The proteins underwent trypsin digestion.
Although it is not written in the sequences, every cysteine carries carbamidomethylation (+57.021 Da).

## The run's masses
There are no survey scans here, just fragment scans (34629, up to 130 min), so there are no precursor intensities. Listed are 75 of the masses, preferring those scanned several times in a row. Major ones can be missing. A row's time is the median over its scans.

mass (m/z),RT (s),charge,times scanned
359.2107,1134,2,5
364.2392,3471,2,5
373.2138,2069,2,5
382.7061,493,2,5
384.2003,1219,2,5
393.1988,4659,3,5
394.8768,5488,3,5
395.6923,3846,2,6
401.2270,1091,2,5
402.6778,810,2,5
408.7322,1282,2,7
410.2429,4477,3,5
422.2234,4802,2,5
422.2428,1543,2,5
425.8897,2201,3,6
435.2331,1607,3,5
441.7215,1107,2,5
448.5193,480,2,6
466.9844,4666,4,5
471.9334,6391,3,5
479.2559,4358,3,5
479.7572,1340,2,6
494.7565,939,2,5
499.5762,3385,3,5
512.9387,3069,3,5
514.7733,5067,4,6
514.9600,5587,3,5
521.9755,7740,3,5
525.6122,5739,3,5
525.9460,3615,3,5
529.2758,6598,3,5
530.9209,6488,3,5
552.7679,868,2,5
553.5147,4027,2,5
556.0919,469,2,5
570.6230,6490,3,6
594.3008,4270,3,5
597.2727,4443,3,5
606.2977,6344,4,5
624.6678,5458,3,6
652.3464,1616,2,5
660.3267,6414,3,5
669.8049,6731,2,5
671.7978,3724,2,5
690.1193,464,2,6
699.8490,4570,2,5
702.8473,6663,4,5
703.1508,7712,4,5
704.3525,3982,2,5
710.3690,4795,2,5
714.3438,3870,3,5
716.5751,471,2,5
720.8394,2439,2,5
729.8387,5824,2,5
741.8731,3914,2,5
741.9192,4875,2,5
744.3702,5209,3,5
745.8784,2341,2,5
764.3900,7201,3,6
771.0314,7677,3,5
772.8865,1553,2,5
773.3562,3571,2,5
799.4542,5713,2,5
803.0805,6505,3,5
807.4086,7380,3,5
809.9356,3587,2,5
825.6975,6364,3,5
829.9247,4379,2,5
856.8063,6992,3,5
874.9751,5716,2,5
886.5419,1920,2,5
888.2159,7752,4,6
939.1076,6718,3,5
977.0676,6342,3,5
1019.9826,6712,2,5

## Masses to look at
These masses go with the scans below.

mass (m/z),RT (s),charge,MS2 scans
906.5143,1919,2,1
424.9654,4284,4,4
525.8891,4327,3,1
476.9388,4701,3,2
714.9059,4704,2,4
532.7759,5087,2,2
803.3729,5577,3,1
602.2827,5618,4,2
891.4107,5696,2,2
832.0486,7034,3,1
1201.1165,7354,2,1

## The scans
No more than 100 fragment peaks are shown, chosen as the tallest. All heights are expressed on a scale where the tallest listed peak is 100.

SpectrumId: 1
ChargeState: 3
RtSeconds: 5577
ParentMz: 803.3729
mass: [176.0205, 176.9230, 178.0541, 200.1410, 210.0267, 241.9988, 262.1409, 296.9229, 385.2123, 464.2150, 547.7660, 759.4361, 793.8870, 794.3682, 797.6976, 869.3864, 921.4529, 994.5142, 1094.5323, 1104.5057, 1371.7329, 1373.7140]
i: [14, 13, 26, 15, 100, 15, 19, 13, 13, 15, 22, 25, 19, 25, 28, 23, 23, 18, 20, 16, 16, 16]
First choice: KASGNNYSVYNNPKFEEAMDK selected as M+2 (0.65); alternatively KASGNNYSVYNN[Deamidated]PKFEEAMDK selected as M+1 (0.20)
Fragment matches, taking the likeliest candidate:
- y7+, 869.39
- b9+, 921.45
- y9++, 547.77
- y9+, 1094.53
- y2+, 262.14
- y4+, 464.22
- b2+, 200.14

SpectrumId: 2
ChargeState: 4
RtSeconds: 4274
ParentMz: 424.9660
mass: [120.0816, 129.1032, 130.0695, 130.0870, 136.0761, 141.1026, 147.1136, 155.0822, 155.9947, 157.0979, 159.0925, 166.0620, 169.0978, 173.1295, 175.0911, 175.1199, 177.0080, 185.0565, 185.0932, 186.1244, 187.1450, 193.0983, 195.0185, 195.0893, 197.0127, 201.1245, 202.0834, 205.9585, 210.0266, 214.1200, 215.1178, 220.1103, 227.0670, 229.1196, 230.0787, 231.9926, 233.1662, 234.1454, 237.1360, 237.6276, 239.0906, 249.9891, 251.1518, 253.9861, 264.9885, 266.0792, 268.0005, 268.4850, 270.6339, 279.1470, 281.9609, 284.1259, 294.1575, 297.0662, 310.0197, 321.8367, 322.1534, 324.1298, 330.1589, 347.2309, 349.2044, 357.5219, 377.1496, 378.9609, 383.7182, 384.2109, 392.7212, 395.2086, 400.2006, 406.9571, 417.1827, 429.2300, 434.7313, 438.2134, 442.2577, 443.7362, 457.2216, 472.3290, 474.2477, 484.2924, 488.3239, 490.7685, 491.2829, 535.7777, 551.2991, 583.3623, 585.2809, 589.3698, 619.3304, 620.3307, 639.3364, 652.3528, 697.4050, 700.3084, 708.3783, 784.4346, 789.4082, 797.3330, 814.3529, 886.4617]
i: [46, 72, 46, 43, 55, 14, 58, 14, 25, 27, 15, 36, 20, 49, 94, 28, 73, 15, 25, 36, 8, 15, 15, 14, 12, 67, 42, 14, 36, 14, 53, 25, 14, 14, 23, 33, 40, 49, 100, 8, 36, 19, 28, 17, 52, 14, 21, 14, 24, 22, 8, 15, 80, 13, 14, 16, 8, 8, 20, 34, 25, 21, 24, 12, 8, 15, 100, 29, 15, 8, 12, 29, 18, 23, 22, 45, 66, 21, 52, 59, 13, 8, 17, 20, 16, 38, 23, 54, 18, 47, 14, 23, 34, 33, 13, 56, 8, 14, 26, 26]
First choice: VHGYQDNVSNVHLSK (0.99)
Fragment matches:
- b2+, 237.14
- y7++, 392.72
- b3+, 294.16
- y1-H2O+, 129.10
- b4+, 457.22
- y4+, 484.29
- y1+, 147.11
- y7+, 784.43
- immonium Y, 136.08
- y2+, 234.15
- y1-NH3+, 130.09
- y5+, 583.36
- y6+, 697.41
- y3+, 347.23
- b6+, 700.31
- a4+, 429.23
- b7+, 814.35
- y6++, 349.20
- b4-H2O++, 220.11
- b5+, 585.28
- internal-SNVH, 438.21
- y8++, 442.26
- y7-NH3++, 384.21
- y14++++, 400.20
- b7-NH3+, 797.33
- y7-H2O++, 383.72
- y9-NH3++, 490.77

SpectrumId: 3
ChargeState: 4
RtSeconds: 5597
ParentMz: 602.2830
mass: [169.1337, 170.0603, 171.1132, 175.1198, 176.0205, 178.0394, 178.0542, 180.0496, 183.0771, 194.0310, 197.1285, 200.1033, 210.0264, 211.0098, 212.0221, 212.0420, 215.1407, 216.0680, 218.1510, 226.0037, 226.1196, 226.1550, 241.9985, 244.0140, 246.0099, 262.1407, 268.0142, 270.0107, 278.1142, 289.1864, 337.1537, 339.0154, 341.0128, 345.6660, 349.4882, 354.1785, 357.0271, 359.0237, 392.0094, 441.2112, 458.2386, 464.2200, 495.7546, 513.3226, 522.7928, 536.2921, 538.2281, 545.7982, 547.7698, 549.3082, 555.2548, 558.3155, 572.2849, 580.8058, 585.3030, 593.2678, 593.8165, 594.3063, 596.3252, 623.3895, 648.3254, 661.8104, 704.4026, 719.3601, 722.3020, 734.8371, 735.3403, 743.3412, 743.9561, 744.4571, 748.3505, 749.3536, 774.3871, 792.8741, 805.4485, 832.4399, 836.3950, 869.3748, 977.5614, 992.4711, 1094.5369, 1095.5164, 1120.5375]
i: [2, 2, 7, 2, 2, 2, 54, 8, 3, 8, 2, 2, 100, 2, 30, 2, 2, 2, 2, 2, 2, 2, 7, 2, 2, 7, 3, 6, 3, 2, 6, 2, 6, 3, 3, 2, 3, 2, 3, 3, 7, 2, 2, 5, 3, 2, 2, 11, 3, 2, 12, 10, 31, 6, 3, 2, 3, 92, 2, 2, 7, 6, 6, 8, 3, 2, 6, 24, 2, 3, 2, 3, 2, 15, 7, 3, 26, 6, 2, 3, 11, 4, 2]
First choice: KASGNNYSVYNNPKFEEAMDK (0.99)
Fragment matches:
- b6+, 572.28
- y14++, 836.40
- y12++, 743.34
- y13++, 792.87
- b6-NH3+, 555.25
- y9+, 1094.54
- y2+, 262.14
- b5+, 458.24
- y7+, 869.37
- y11++, 661.81
- b7+, 735.34
- y9++, 547.77
- b5-NH3+, 441.21
- y6+, 722.30
- y12-NH3++, 734.84
- y4+, 464.22
- y5+, 593.27

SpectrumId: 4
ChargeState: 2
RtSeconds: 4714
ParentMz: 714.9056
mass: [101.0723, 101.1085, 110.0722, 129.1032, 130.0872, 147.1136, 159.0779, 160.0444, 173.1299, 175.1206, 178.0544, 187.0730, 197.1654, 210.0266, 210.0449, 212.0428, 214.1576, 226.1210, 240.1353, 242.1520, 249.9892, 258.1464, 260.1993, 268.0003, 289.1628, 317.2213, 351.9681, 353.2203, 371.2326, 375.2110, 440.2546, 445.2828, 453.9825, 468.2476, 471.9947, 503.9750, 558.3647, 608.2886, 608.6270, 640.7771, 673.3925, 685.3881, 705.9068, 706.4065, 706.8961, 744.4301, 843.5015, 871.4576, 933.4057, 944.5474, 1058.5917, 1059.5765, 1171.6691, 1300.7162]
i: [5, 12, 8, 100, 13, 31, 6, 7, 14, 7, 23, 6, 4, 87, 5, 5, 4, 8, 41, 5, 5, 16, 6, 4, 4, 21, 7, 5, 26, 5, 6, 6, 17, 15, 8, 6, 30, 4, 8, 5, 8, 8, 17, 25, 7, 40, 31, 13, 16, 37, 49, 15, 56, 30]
First choice: KEINTVADLQGLK (0.99)
Fragment matches:
- y1-H2O+, 129.10
- y11+, 1171.67
- y10+, 1058.59
- b2-H2O+, 240.14
- y7+, 744.43
- y9+, 944.55
- y1+, 147.11
- y8+, 843.50
- y12+, 1300.72
- y5+, 558.36
- b3+, 371.23
- precursor-NH3++, 706.41
- y3+, 317.22
- precursor-H2O++, 705.91
- b2+, 258.15
- b4-NH3+, 468.25
- b8+, 871.46
- y1-NH3+, 130.09
- a1+, 101.11
- y6+, 673.39
- b6+, 685.39
- y4+, 445.28
- internal-AD, 187.07
- internal-AD-CO, 159.08
- y2+, 260.20
- immonium Q, 101.07
- b3-H2O+, 353.22
- internal-LQ, 242.15
- internal-LQ-CO, 214.16

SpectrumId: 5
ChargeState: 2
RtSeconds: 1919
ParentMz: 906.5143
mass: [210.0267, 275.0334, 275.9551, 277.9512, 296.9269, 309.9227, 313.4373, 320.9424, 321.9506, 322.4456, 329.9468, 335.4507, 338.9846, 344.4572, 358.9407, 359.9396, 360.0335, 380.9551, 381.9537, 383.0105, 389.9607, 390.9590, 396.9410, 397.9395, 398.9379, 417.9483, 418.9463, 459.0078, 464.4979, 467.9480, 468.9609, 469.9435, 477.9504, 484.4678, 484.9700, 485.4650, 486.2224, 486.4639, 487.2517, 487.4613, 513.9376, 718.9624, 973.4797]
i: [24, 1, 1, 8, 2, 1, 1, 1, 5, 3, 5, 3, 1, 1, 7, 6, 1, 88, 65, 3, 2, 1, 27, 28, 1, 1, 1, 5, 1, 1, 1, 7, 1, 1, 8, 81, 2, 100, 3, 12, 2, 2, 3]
First choice: no reliable match

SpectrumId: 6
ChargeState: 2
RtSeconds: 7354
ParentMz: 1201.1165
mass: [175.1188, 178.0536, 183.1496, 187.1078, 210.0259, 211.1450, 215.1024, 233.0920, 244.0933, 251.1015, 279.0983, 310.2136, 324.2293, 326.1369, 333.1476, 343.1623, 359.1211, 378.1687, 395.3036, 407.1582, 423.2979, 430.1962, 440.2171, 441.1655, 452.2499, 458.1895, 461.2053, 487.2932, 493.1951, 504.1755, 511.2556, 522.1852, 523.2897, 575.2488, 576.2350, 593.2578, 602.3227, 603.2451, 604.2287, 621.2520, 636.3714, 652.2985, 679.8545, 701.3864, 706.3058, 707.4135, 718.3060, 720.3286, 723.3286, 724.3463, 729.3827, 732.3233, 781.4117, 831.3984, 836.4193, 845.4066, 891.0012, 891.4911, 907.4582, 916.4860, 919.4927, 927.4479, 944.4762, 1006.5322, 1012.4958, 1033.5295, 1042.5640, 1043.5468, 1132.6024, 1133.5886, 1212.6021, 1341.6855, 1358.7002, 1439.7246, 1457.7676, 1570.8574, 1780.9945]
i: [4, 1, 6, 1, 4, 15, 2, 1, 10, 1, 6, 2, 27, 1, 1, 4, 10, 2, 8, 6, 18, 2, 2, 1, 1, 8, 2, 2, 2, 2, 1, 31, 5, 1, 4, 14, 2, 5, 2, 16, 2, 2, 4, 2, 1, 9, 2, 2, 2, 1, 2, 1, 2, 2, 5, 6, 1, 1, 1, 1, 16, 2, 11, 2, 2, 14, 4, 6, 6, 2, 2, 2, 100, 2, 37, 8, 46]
First choice: YDQDVPLIVPEVNPDAIAGFTK (0.99)
Fragment matches:
- y13+, 1358.70
- y17+, 1780.99
- y14+, 1457.77
- b4+, 522.19
- internal-PLI, 324.23
- internal-VPLI, 423.30
- y9+, 919.49
- b5+, 621.25
- internal-PL, 211.15
- y10+, 1033.53
- a5+, 593.26
- b8+, 944.48
- internal-DQ, 244.09
- internal-DQD, 359.12
- y7+, 707.41
- internal-DQDV, 458.19
- y15+, 1570.86
- b3+, 407.16
- y11+, 1132.60
- b9+, 1043.55
- b2+, 279.10
- internal-PL-CO, 183.15
- b5-H2O+, 603.25
- y5+, 523.29
- y13++, 679.85
- internal-QDV, 343.16
- b5-NH3+, 604.23
- internal-VPL, 310.21
- b4-H2O+, 504.18
- y13-NH3+, 1341.69
- b8-NH3+, 927.45
- internal-QDVP, 440.22
- b7+, 831.40
- y14++, 729.38
- y6+, 636.37
- internal-PEVNPD, 652.30
- internal-DV, 215.10
- b6+, 718.31
- a2+, 251.10
- a8+, 916.49
- y17++, 891.00
- y4+, 452.25
- internal-DV-CO, 187.11

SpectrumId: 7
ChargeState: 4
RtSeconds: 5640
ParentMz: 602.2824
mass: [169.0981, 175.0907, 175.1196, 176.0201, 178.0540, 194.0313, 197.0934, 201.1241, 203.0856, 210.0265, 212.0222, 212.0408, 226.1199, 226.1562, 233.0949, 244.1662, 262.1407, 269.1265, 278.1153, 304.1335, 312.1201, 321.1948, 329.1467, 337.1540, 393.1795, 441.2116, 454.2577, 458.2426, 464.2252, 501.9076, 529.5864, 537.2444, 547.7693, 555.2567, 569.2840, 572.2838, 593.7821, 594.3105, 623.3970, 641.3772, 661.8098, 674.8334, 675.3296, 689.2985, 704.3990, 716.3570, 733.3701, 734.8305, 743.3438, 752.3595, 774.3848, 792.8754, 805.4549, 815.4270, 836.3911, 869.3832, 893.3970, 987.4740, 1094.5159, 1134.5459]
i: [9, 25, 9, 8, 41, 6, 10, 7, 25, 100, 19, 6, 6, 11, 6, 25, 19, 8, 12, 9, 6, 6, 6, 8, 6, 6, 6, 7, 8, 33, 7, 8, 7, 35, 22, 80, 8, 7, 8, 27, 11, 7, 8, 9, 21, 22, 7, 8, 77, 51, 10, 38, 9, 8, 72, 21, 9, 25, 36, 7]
The same precursor as scan 3. Recurring here: scan 3's y4+, y7+, y9+, y9++, y11++, y12++, y13++ and y14++.
First choice: KASGNNYSVYNNPKFEEAMDK (0.99)
Fragment matches:
- b6+, 572.28
- y12++, 743.34
- y14++, 836.39
- y13++, 792.88
- y9+, 1094.52
- b6-NH3+, 555.26
- y7+, 869.38
- y2+, 262.14
- y11++, 661.81
- y3++, 197.09
- y12-NH3++, 734.83
- y4+, 464.23
- y9++, 547.77
- b5+, 458.24
- y3+, 393.18
- b5-NH3+, 441.21
Looks chimeric with: AMTPGNTFGDVFDAHAR (3+), giving y1+ 175.12, b2+ 203.09, b3+ 304.13, y4+ 454.26, y5+ 569.28, y9+ 987.47, y10+ 1134.55

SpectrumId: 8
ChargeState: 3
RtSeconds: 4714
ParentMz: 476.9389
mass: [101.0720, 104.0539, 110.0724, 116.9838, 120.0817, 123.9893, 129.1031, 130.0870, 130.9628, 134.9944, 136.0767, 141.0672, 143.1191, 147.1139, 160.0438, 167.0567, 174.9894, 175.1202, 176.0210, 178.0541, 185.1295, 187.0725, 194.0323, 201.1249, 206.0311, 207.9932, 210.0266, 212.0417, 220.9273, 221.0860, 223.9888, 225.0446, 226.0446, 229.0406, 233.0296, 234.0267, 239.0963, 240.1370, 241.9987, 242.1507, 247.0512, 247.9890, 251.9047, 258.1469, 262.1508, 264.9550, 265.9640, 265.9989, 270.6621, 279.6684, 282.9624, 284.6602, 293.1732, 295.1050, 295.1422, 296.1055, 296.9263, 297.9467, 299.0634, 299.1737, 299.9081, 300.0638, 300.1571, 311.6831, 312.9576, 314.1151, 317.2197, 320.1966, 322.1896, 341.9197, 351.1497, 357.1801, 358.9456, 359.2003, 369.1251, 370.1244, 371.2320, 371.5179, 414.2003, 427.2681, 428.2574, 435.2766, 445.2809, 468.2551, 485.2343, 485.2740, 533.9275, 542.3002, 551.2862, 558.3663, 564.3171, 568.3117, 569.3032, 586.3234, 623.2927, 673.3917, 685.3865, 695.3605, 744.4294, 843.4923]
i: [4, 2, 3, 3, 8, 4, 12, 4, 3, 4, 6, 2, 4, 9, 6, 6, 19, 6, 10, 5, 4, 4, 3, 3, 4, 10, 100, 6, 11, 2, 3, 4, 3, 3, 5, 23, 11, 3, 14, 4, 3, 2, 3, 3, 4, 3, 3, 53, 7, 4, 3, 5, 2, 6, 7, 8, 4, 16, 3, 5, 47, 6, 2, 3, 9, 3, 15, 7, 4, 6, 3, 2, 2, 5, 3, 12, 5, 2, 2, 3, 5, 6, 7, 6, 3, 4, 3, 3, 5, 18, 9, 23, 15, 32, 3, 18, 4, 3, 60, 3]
Same neutral mass as scan 4, at another charge and at about the same time. Shared peaks include that scan's b6+, y1+, y3+, y4+, y5+, y6+, y7+ and y8+.
First choice: KEINTVADLQGLK (0.99)
Fragment matches:
- y7+, 744.43
- b5+, 586.32
- b5-H2O+, 568.31
- y5+, 558.37
- y6+, 673.39
- y3+, 317.22
- b5-NH3+, 569.30
- y1-H2O+, 129.10
- y1+, 147.11
- y4+, 445.28
- b5-H2O++, 284.66
- internal-LQG, 299.17
- b3+, 371.23
- y4-NH3+, 428.26
- b4+, 485.27
- b6+, 685.39
- y1-NH3+, 130.09
- immonium Q, 101.07
- b2-H2O+, 240.14
- y8+, 843.49
- b2+, 258.15
- y4-H2O+, 427.27
- internal-DLQG, 414.20
- internal-ADL, 300.16
- internal-EIN, 357.18

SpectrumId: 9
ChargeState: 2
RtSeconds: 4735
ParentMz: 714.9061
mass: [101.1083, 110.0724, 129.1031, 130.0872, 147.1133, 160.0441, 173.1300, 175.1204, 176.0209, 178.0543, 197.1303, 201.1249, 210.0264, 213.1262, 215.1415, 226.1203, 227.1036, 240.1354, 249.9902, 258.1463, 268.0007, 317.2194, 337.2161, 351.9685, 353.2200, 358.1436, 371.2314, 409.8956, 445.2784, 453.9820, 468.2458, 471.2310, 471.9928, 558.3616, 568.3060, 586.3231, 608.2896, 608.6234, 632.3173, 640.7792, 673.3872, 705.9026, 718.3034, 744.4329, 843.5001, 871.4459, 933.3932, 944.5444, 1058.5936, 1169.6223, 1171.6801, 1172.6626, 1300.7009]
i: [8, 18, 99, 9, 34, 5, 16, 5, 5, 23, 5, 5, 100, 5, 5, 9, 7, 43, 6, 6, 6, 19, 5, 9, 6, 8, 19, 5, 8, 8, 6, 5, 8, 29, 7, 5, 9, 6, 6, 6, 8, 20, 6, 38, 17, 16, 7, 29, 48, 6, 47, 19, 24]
The same precursor as scan 4 and at about the same time. The peaks in common include scan 4's y5+, y6+, y7+, y8+, y9+, y10+, y11+ and y12+.
First choice: KEINTVADLQGLK (0.99)
Fragment matches:
- y1-H2O+, 129.10
- y10+, 1058.59
- y11+, 1171.68
- b2-H2O+, 240.14
- y7+, 744.43
- y1+, 147.11
- y5+, 558.36
- y9+, 944.54
- y12+, 1300.70
- precursor-H2O++, 705.90
- y3+, 317.22
- b3+, 371.23
- y8+, 843.50
- b8+, 871.45
- internal-TV-CO, 173.13
- y1-NH3+, 130.09
- a1+, 101.11
- y6+, 673.39
- y4+, 445.28
- b5-H2O+, 568.31
- b4-NH3+, 468.25
- b11+, 1169.62
- b2+, 258.15
- b3-H2O+, 353.22
- internal-TV, 201.12
- b5+, 586.32

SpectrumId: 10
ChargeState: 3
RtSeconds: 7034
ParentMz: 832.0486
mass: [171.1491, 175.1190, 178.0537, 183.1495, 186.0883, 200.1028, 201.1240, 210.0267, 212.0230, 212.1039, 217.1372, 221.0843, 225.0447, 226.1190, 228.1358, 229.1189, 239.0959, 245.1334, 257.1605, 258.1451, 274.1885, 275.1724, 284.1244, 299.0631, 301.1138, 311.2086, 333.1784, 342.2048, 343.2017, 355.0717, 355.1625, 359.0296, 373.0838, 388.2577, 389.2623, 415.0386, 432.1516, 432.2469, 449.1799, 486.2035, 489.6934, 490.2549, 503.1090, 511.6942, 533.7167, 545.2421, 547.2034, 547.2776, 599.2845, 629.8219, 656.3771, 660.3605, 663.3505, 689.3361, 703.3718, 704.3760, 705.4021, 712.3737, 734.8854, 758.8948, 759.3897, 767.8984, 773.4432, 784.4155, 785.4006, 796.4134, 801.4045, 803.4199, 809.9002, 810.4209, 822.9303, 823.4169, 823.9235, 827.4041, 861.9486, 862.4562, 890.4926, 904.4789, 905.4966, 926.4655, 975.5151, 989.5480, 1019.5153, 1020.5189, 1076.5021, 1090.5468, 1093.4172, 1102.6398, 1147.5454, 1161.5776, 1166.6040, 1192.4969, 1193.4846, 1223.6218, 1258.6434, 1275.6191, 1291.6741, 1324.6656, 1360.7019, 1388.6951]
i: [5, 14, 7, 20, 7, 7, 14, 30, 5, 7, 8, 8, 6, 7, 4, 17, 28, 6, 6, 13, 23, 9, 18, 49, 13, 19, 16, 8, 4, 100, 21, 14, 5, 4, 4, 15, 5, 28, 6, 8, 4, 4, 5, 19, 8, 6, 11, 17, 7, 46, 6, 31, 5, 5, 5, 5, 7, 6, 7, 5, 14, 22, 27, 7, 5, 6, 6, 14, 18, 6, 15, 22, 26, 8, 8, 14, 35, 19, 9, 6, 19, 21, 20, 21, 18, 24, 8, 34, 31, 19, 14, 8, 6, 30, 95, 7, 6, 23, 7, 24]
First choice: none found

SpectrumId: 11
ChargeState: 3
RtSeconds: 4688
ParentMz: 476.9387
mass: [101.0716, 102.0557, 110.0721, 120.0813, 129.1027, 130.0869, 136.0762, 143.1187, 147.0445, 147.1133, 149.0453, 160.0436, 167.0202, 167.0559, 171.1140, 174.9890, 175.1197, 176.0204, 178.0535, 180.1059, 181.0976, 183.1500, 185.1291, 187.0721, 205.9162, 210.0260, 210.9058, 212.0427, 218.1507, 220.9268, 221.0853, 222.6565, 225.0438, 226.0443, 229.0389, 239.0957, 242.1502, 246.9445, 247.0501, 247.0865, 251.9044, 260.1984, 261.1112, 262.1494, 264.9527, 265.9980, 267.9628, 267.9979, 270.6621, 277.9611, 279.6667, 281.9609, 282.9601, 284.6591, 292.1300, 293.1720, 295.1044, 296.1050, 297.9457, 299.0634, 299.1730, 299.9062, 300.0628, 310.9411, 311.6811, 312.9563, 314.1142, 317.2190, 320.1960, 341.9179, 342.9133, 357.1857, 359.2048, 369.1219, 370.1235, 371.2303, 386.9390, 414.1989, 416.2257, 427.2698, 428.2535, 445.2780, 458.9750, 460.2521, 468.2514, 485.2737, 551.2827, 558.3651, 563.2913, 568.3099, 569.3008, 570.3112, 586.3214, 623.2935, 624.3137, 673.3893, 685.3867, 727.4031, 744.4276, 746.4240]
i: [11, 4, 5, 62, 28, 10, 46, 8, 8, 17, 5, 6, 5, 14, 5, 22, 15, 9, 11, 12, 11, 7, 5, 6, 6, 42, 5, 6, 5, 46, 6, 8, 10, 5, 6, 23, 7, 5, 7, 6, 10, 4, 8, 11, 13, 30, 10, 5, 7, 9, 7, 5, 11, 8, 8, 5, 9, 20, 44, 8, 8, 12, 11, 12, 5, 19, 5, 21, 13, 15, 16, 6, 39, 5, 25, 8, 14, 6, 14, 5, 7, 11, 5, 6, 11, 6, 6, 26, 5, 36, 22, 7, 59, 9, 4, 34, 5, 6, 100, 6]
Same precursor as scan 8 and at about the same time. Recurring here: scan 8's b5+, b6+, y1+, y3+, y4+, y5+, y6+ and y7+.
First choice: KEINTVADLQGLK (0.99)
Fragment matches:
- y7+, 744.43
- b5+, 586.32
- b5-H2O+, 568.31
- y6+, 673.39
- y1-H2O+, 129.10
- y5+, 558.37
- b5-NH3+, 569.30
- y3+, 317.22
- y1+, 147.11
- y4+, 445.28
- immonium Q, 101.07
- b4-NH3+, 468.25
- y1-NH3+, 130.09
- b5-H2O++, 284.66
- internal-LQG, 299.17
- b3+, 371.23
- y4-NH3+, 428.25
- internal-DLQG, 414.20
- b4+, 485.27
- y7-NH3+, 727.40
- y4-H2O+, 427.27
- b6+, 685.39
- y2+, 260.20
- immonium E, 102.06

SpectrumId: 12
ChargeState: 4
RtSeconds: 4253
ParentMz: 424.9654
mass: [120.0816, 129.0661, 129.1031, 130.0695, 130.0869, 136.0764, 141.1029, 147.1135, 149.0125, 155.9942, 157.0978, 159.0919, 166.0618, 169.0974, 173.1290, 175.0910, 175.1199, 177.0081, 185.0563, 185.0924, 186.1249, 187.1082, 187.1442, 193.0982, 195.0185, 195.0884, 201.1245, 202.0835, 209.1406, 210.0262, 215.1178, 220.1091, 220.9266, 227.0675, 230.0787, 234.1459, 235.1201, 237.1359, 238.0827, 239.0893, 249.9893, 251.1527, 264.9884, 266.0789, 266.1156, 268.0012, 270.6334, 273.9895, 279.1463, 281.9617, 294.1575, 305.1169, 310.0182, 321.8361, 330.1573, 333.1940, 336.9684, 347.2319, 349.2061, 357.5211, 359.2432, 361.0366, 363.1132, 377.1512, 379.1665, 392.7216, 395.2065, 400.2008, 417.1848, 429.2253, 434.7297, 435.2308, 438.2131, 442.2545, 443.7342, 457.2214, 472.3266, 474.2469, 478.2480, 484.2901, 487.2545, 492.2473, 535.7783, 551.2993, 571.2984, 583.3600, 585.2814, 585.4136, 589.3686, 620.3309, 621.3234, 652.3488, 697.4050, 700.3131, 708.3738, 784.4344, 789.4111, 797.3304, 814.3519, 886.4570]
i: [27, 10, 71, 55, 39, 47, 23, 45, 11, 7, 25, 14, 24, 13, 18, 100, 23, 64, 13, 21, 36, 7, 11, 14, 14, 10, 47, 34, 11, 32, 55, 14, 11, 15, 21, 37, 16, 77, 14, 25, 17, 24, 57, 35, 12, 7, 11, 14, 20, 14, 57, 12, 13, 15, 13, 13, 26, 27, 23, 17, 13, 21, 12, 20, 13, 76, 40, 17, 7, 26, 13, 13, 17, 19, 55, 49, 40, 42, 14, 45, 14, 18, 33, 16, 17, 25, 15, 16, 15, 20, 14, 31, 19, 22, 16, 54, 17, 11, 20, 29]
The same precursor as scan 2 and at about the same time. The peaks in common include that scan's y4+, y5+, y6+, y6++, y7+, y7++, y8++ and y14++++.
First choice: VHGYQDNVSNVHLSK (0.99)
Fragment matches:
- b2+, 237.14
- y7++, 392.72
- y1-H2O+, 129.10
- b3+, 294.16
- y7+, 784.43
- b4+, 457.22
- immonium Y, 136.08
- y4+, 484.29
- y1+, 147.11
- y1-NH3+, 130.09
- y2+, 234.15
- y3+, 347.23
- a4+, 429.23
- y5+, 583.36
- y6++, 349.21
- b6+, 700.31
- b7+, 814.35
- y8++, 442.25
- y6+, 697.41
- y14++++, 400.20
- internal-SNVH, 438.21
- b5+, 585.28
- b4-H2O++, 220.11
- b7-NH3+, 797.33
- a2+, 209.14

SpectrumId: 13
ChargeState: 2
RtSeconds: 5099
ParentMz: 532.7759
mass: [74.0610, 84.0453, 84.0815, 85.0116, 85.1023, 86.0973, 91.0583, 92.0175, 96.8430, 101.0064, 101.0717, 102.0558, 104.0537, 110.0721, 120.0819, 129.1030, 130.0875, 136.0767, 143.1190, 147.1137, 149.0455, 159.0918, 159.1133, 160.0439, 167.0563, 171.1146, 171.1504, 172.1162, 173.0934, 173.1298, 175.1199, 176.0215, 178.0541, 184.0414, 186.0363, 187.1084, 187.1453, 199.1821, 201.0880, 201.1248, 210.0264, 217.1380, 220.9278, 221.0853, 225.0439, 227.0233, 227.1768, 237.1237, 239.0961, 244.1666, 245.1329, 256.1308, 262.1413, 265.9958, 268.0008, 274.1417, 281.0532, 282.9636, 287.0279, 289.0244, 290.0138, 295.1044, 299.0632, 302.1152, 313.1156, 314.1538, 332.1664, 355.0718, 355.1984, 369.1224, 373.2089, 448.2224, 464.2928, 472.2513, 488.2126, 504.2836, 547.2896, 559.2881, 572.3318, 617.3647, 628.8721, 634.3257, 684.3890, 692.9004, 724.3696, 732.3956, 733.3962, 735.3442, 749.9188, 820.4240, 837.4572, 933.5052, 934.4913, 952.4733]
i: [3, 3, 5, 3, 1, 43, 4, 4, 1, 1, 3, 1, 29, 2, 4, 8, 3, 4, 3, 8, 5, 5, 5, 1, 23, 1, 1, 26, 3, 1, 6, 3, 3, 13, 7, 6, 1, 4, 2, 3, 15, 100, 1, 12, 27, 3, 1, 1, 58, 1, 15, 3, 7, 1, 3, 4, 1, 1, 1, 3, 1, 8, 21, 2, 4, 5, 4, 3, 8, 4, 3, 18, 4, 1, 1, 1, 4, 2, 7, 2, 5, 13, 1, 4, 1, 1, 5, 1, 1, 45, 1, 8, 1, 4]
First choice: MISVSVWDK (0.95)
Fragment matches:
- a2+, 217.14
- y7+, 820.42
- immonium L/I, 86.10
- immonium M, 104.05
- y3+, 448.22
- b2+, 245.13
- y5+, 634.33
- y1-H2O+, 129.10
- y8+, 933.51
- y1+, 147.11
- y2+, 262.14
- internal-SV, 187.11
- immonium K-NH3, 84.08
- y6+, 733.40
- internal-SV-CO, 159.11
- b3-H2O+, 314.15
- immonium W, 159.09
- internal-SVS, 274.14
- y4+, 547.29
- b3+, 332.17
- internal-SVSV, 373.21
- internal-SVS-H2O, 256.13
- internal-IS, 201.12
- y1-NH3+, 130.09
- internal-WD, 302.12
- internal-IS-CO, 173.13

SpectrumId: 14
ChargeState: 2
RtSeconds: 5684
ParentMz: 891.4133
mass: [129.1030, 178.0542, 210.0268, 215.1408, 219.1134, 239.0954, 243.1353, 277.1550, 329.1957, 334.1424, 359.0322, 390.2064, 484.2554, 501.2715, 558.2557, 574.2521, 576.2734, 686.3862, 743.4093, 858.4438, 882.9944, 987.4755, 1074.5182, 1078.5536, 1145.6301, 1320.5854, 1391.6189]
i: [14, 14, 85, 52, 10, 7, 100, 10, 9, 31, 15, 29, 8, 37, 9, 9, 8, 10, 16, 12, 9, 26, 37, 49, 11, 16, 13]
First choice: IEFADMSEDGGKPSLNA selected as M+1 (0.90)
Fragment matches:
- b2+, 243.14
- a2+, 215.14
- y11+, 1074.52
- y5+, 501.27
- internal-FAD, 334.14
- b3+, 390.21
- y10+, 987.48
- y8+, 743.41
- y13+, 1320.59
- y14+, 1391.62
- y9+, 858.44
- internal-FA, 219.11
- y7+, 686.39
- b5-H2O+, 558.26
- b5+, 576.27

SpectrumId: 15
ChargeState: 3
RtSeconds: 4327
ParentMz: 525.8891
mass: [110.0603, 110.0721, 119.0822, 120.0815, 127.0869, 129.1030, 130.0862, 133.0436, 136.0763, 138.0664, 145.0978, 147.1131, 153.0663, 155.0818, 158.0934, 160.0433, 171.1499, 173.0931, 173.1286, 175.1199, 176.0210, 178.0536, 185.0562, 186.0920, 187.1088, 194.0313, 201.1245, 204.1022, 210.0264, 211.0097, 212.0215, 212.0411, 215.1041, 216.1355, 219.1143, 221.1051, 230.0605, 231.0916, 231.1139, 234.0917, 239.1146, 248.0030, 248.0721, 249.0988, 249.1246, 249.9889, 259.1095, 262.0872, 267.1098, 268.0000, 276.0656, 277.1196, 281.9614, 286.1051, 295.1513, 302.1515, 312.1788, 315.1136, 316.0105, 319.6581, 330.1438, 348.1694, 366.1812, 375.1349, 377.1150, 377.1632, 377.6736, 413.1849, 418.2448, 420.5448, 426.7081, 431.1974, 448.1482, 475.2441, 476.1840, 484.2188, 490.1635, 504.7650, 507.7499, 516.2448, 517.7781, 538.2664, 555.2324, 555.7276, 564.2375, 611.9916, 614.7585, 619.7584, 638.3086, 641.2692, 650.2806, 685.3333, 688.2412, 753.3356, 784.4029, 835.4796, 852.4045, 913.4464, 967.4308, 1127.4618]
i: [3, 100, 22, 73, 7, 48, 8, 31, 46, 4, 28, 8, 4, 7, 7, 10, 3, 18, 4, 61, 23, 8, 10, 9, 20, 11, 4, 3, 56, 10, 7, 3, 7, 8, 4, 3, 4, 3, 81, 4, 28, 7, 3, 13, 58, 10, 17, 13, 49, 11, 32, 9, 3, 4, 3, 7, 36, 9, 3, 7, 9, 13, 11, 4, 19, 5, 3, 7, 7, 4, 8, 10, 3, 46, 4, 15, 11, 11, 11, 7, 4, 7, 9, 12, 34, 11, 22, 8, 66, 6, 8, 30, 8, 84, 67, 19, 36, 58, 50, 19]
First choice: EFATCDVDYYHR (0.99)
Fragment matches:
- immonium H, 110.07
- y5+, 753.34
- immonium F, 120.08
- y4+, 638.31
- y1+, 175.12
- a2+, 249.12
- y7+, 967.43
- y3+, 475.24
- immonium Y, 136.08
- y6+, 852.40
- y2+, 312.18
- y8++, 564.24
- internal-CD, 276.07
- immonium C(cam), 133.04
- internal-AT-CO, 145.10
- y9++, 614.76
- internal-DV-CO, 187.11
- internal-TCD, 377.12
- y8+, 1127.46
- internal-AT, 173.09
- b2-H2O+, 259.11
- y7++, 484.22
- internal-TC, 262.09
- y8-NH3++, 555.73
- internal-CDVD, 490.16
- b4-H2O+, 431.20
- y8-H2O++, 555.23
- b3-H2O+, 330.14
- b2+, 277.12
- y6++, 426.71
- y10++, 650.28
- internal-DV, 215.10
- y4++, 319.66
- internal-AT-H2O, 155.08
- y1-NH3+, 158.09
- y10-H2O++, 641.27
- internal-TC-CO, 234.09
- internal-CDV, 375.13
- internal-TCDV, 476.18
- internal-FA, 219.11
- internal-CD-CO, 248.07
- y2-NH3+, 295.15

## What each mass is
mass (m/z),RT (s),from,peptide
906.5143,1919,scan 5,unknown
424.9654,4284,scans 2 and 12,VHGYQDNVSNVHLSK
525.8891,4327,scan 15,EFATCDVDYYHR
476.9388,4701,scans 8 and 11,KEINTVADLQGLK
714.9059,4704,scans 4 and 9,KEINTVADLQGLK
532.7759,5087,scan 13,MISVSVWDK
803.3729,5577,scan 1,KASGNNYSVYNNPKFEEAMDK selected as M+2 (uncertain)
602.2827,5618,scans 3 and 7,KASGNNYSVYNNPKFEEAMDK
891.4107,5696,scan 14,IEFADMSEDGGKPSLNA selected as M+1
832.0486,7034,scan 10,unknown
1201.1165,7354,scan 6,YDQDVPLIVPEVNPDAIAGFTK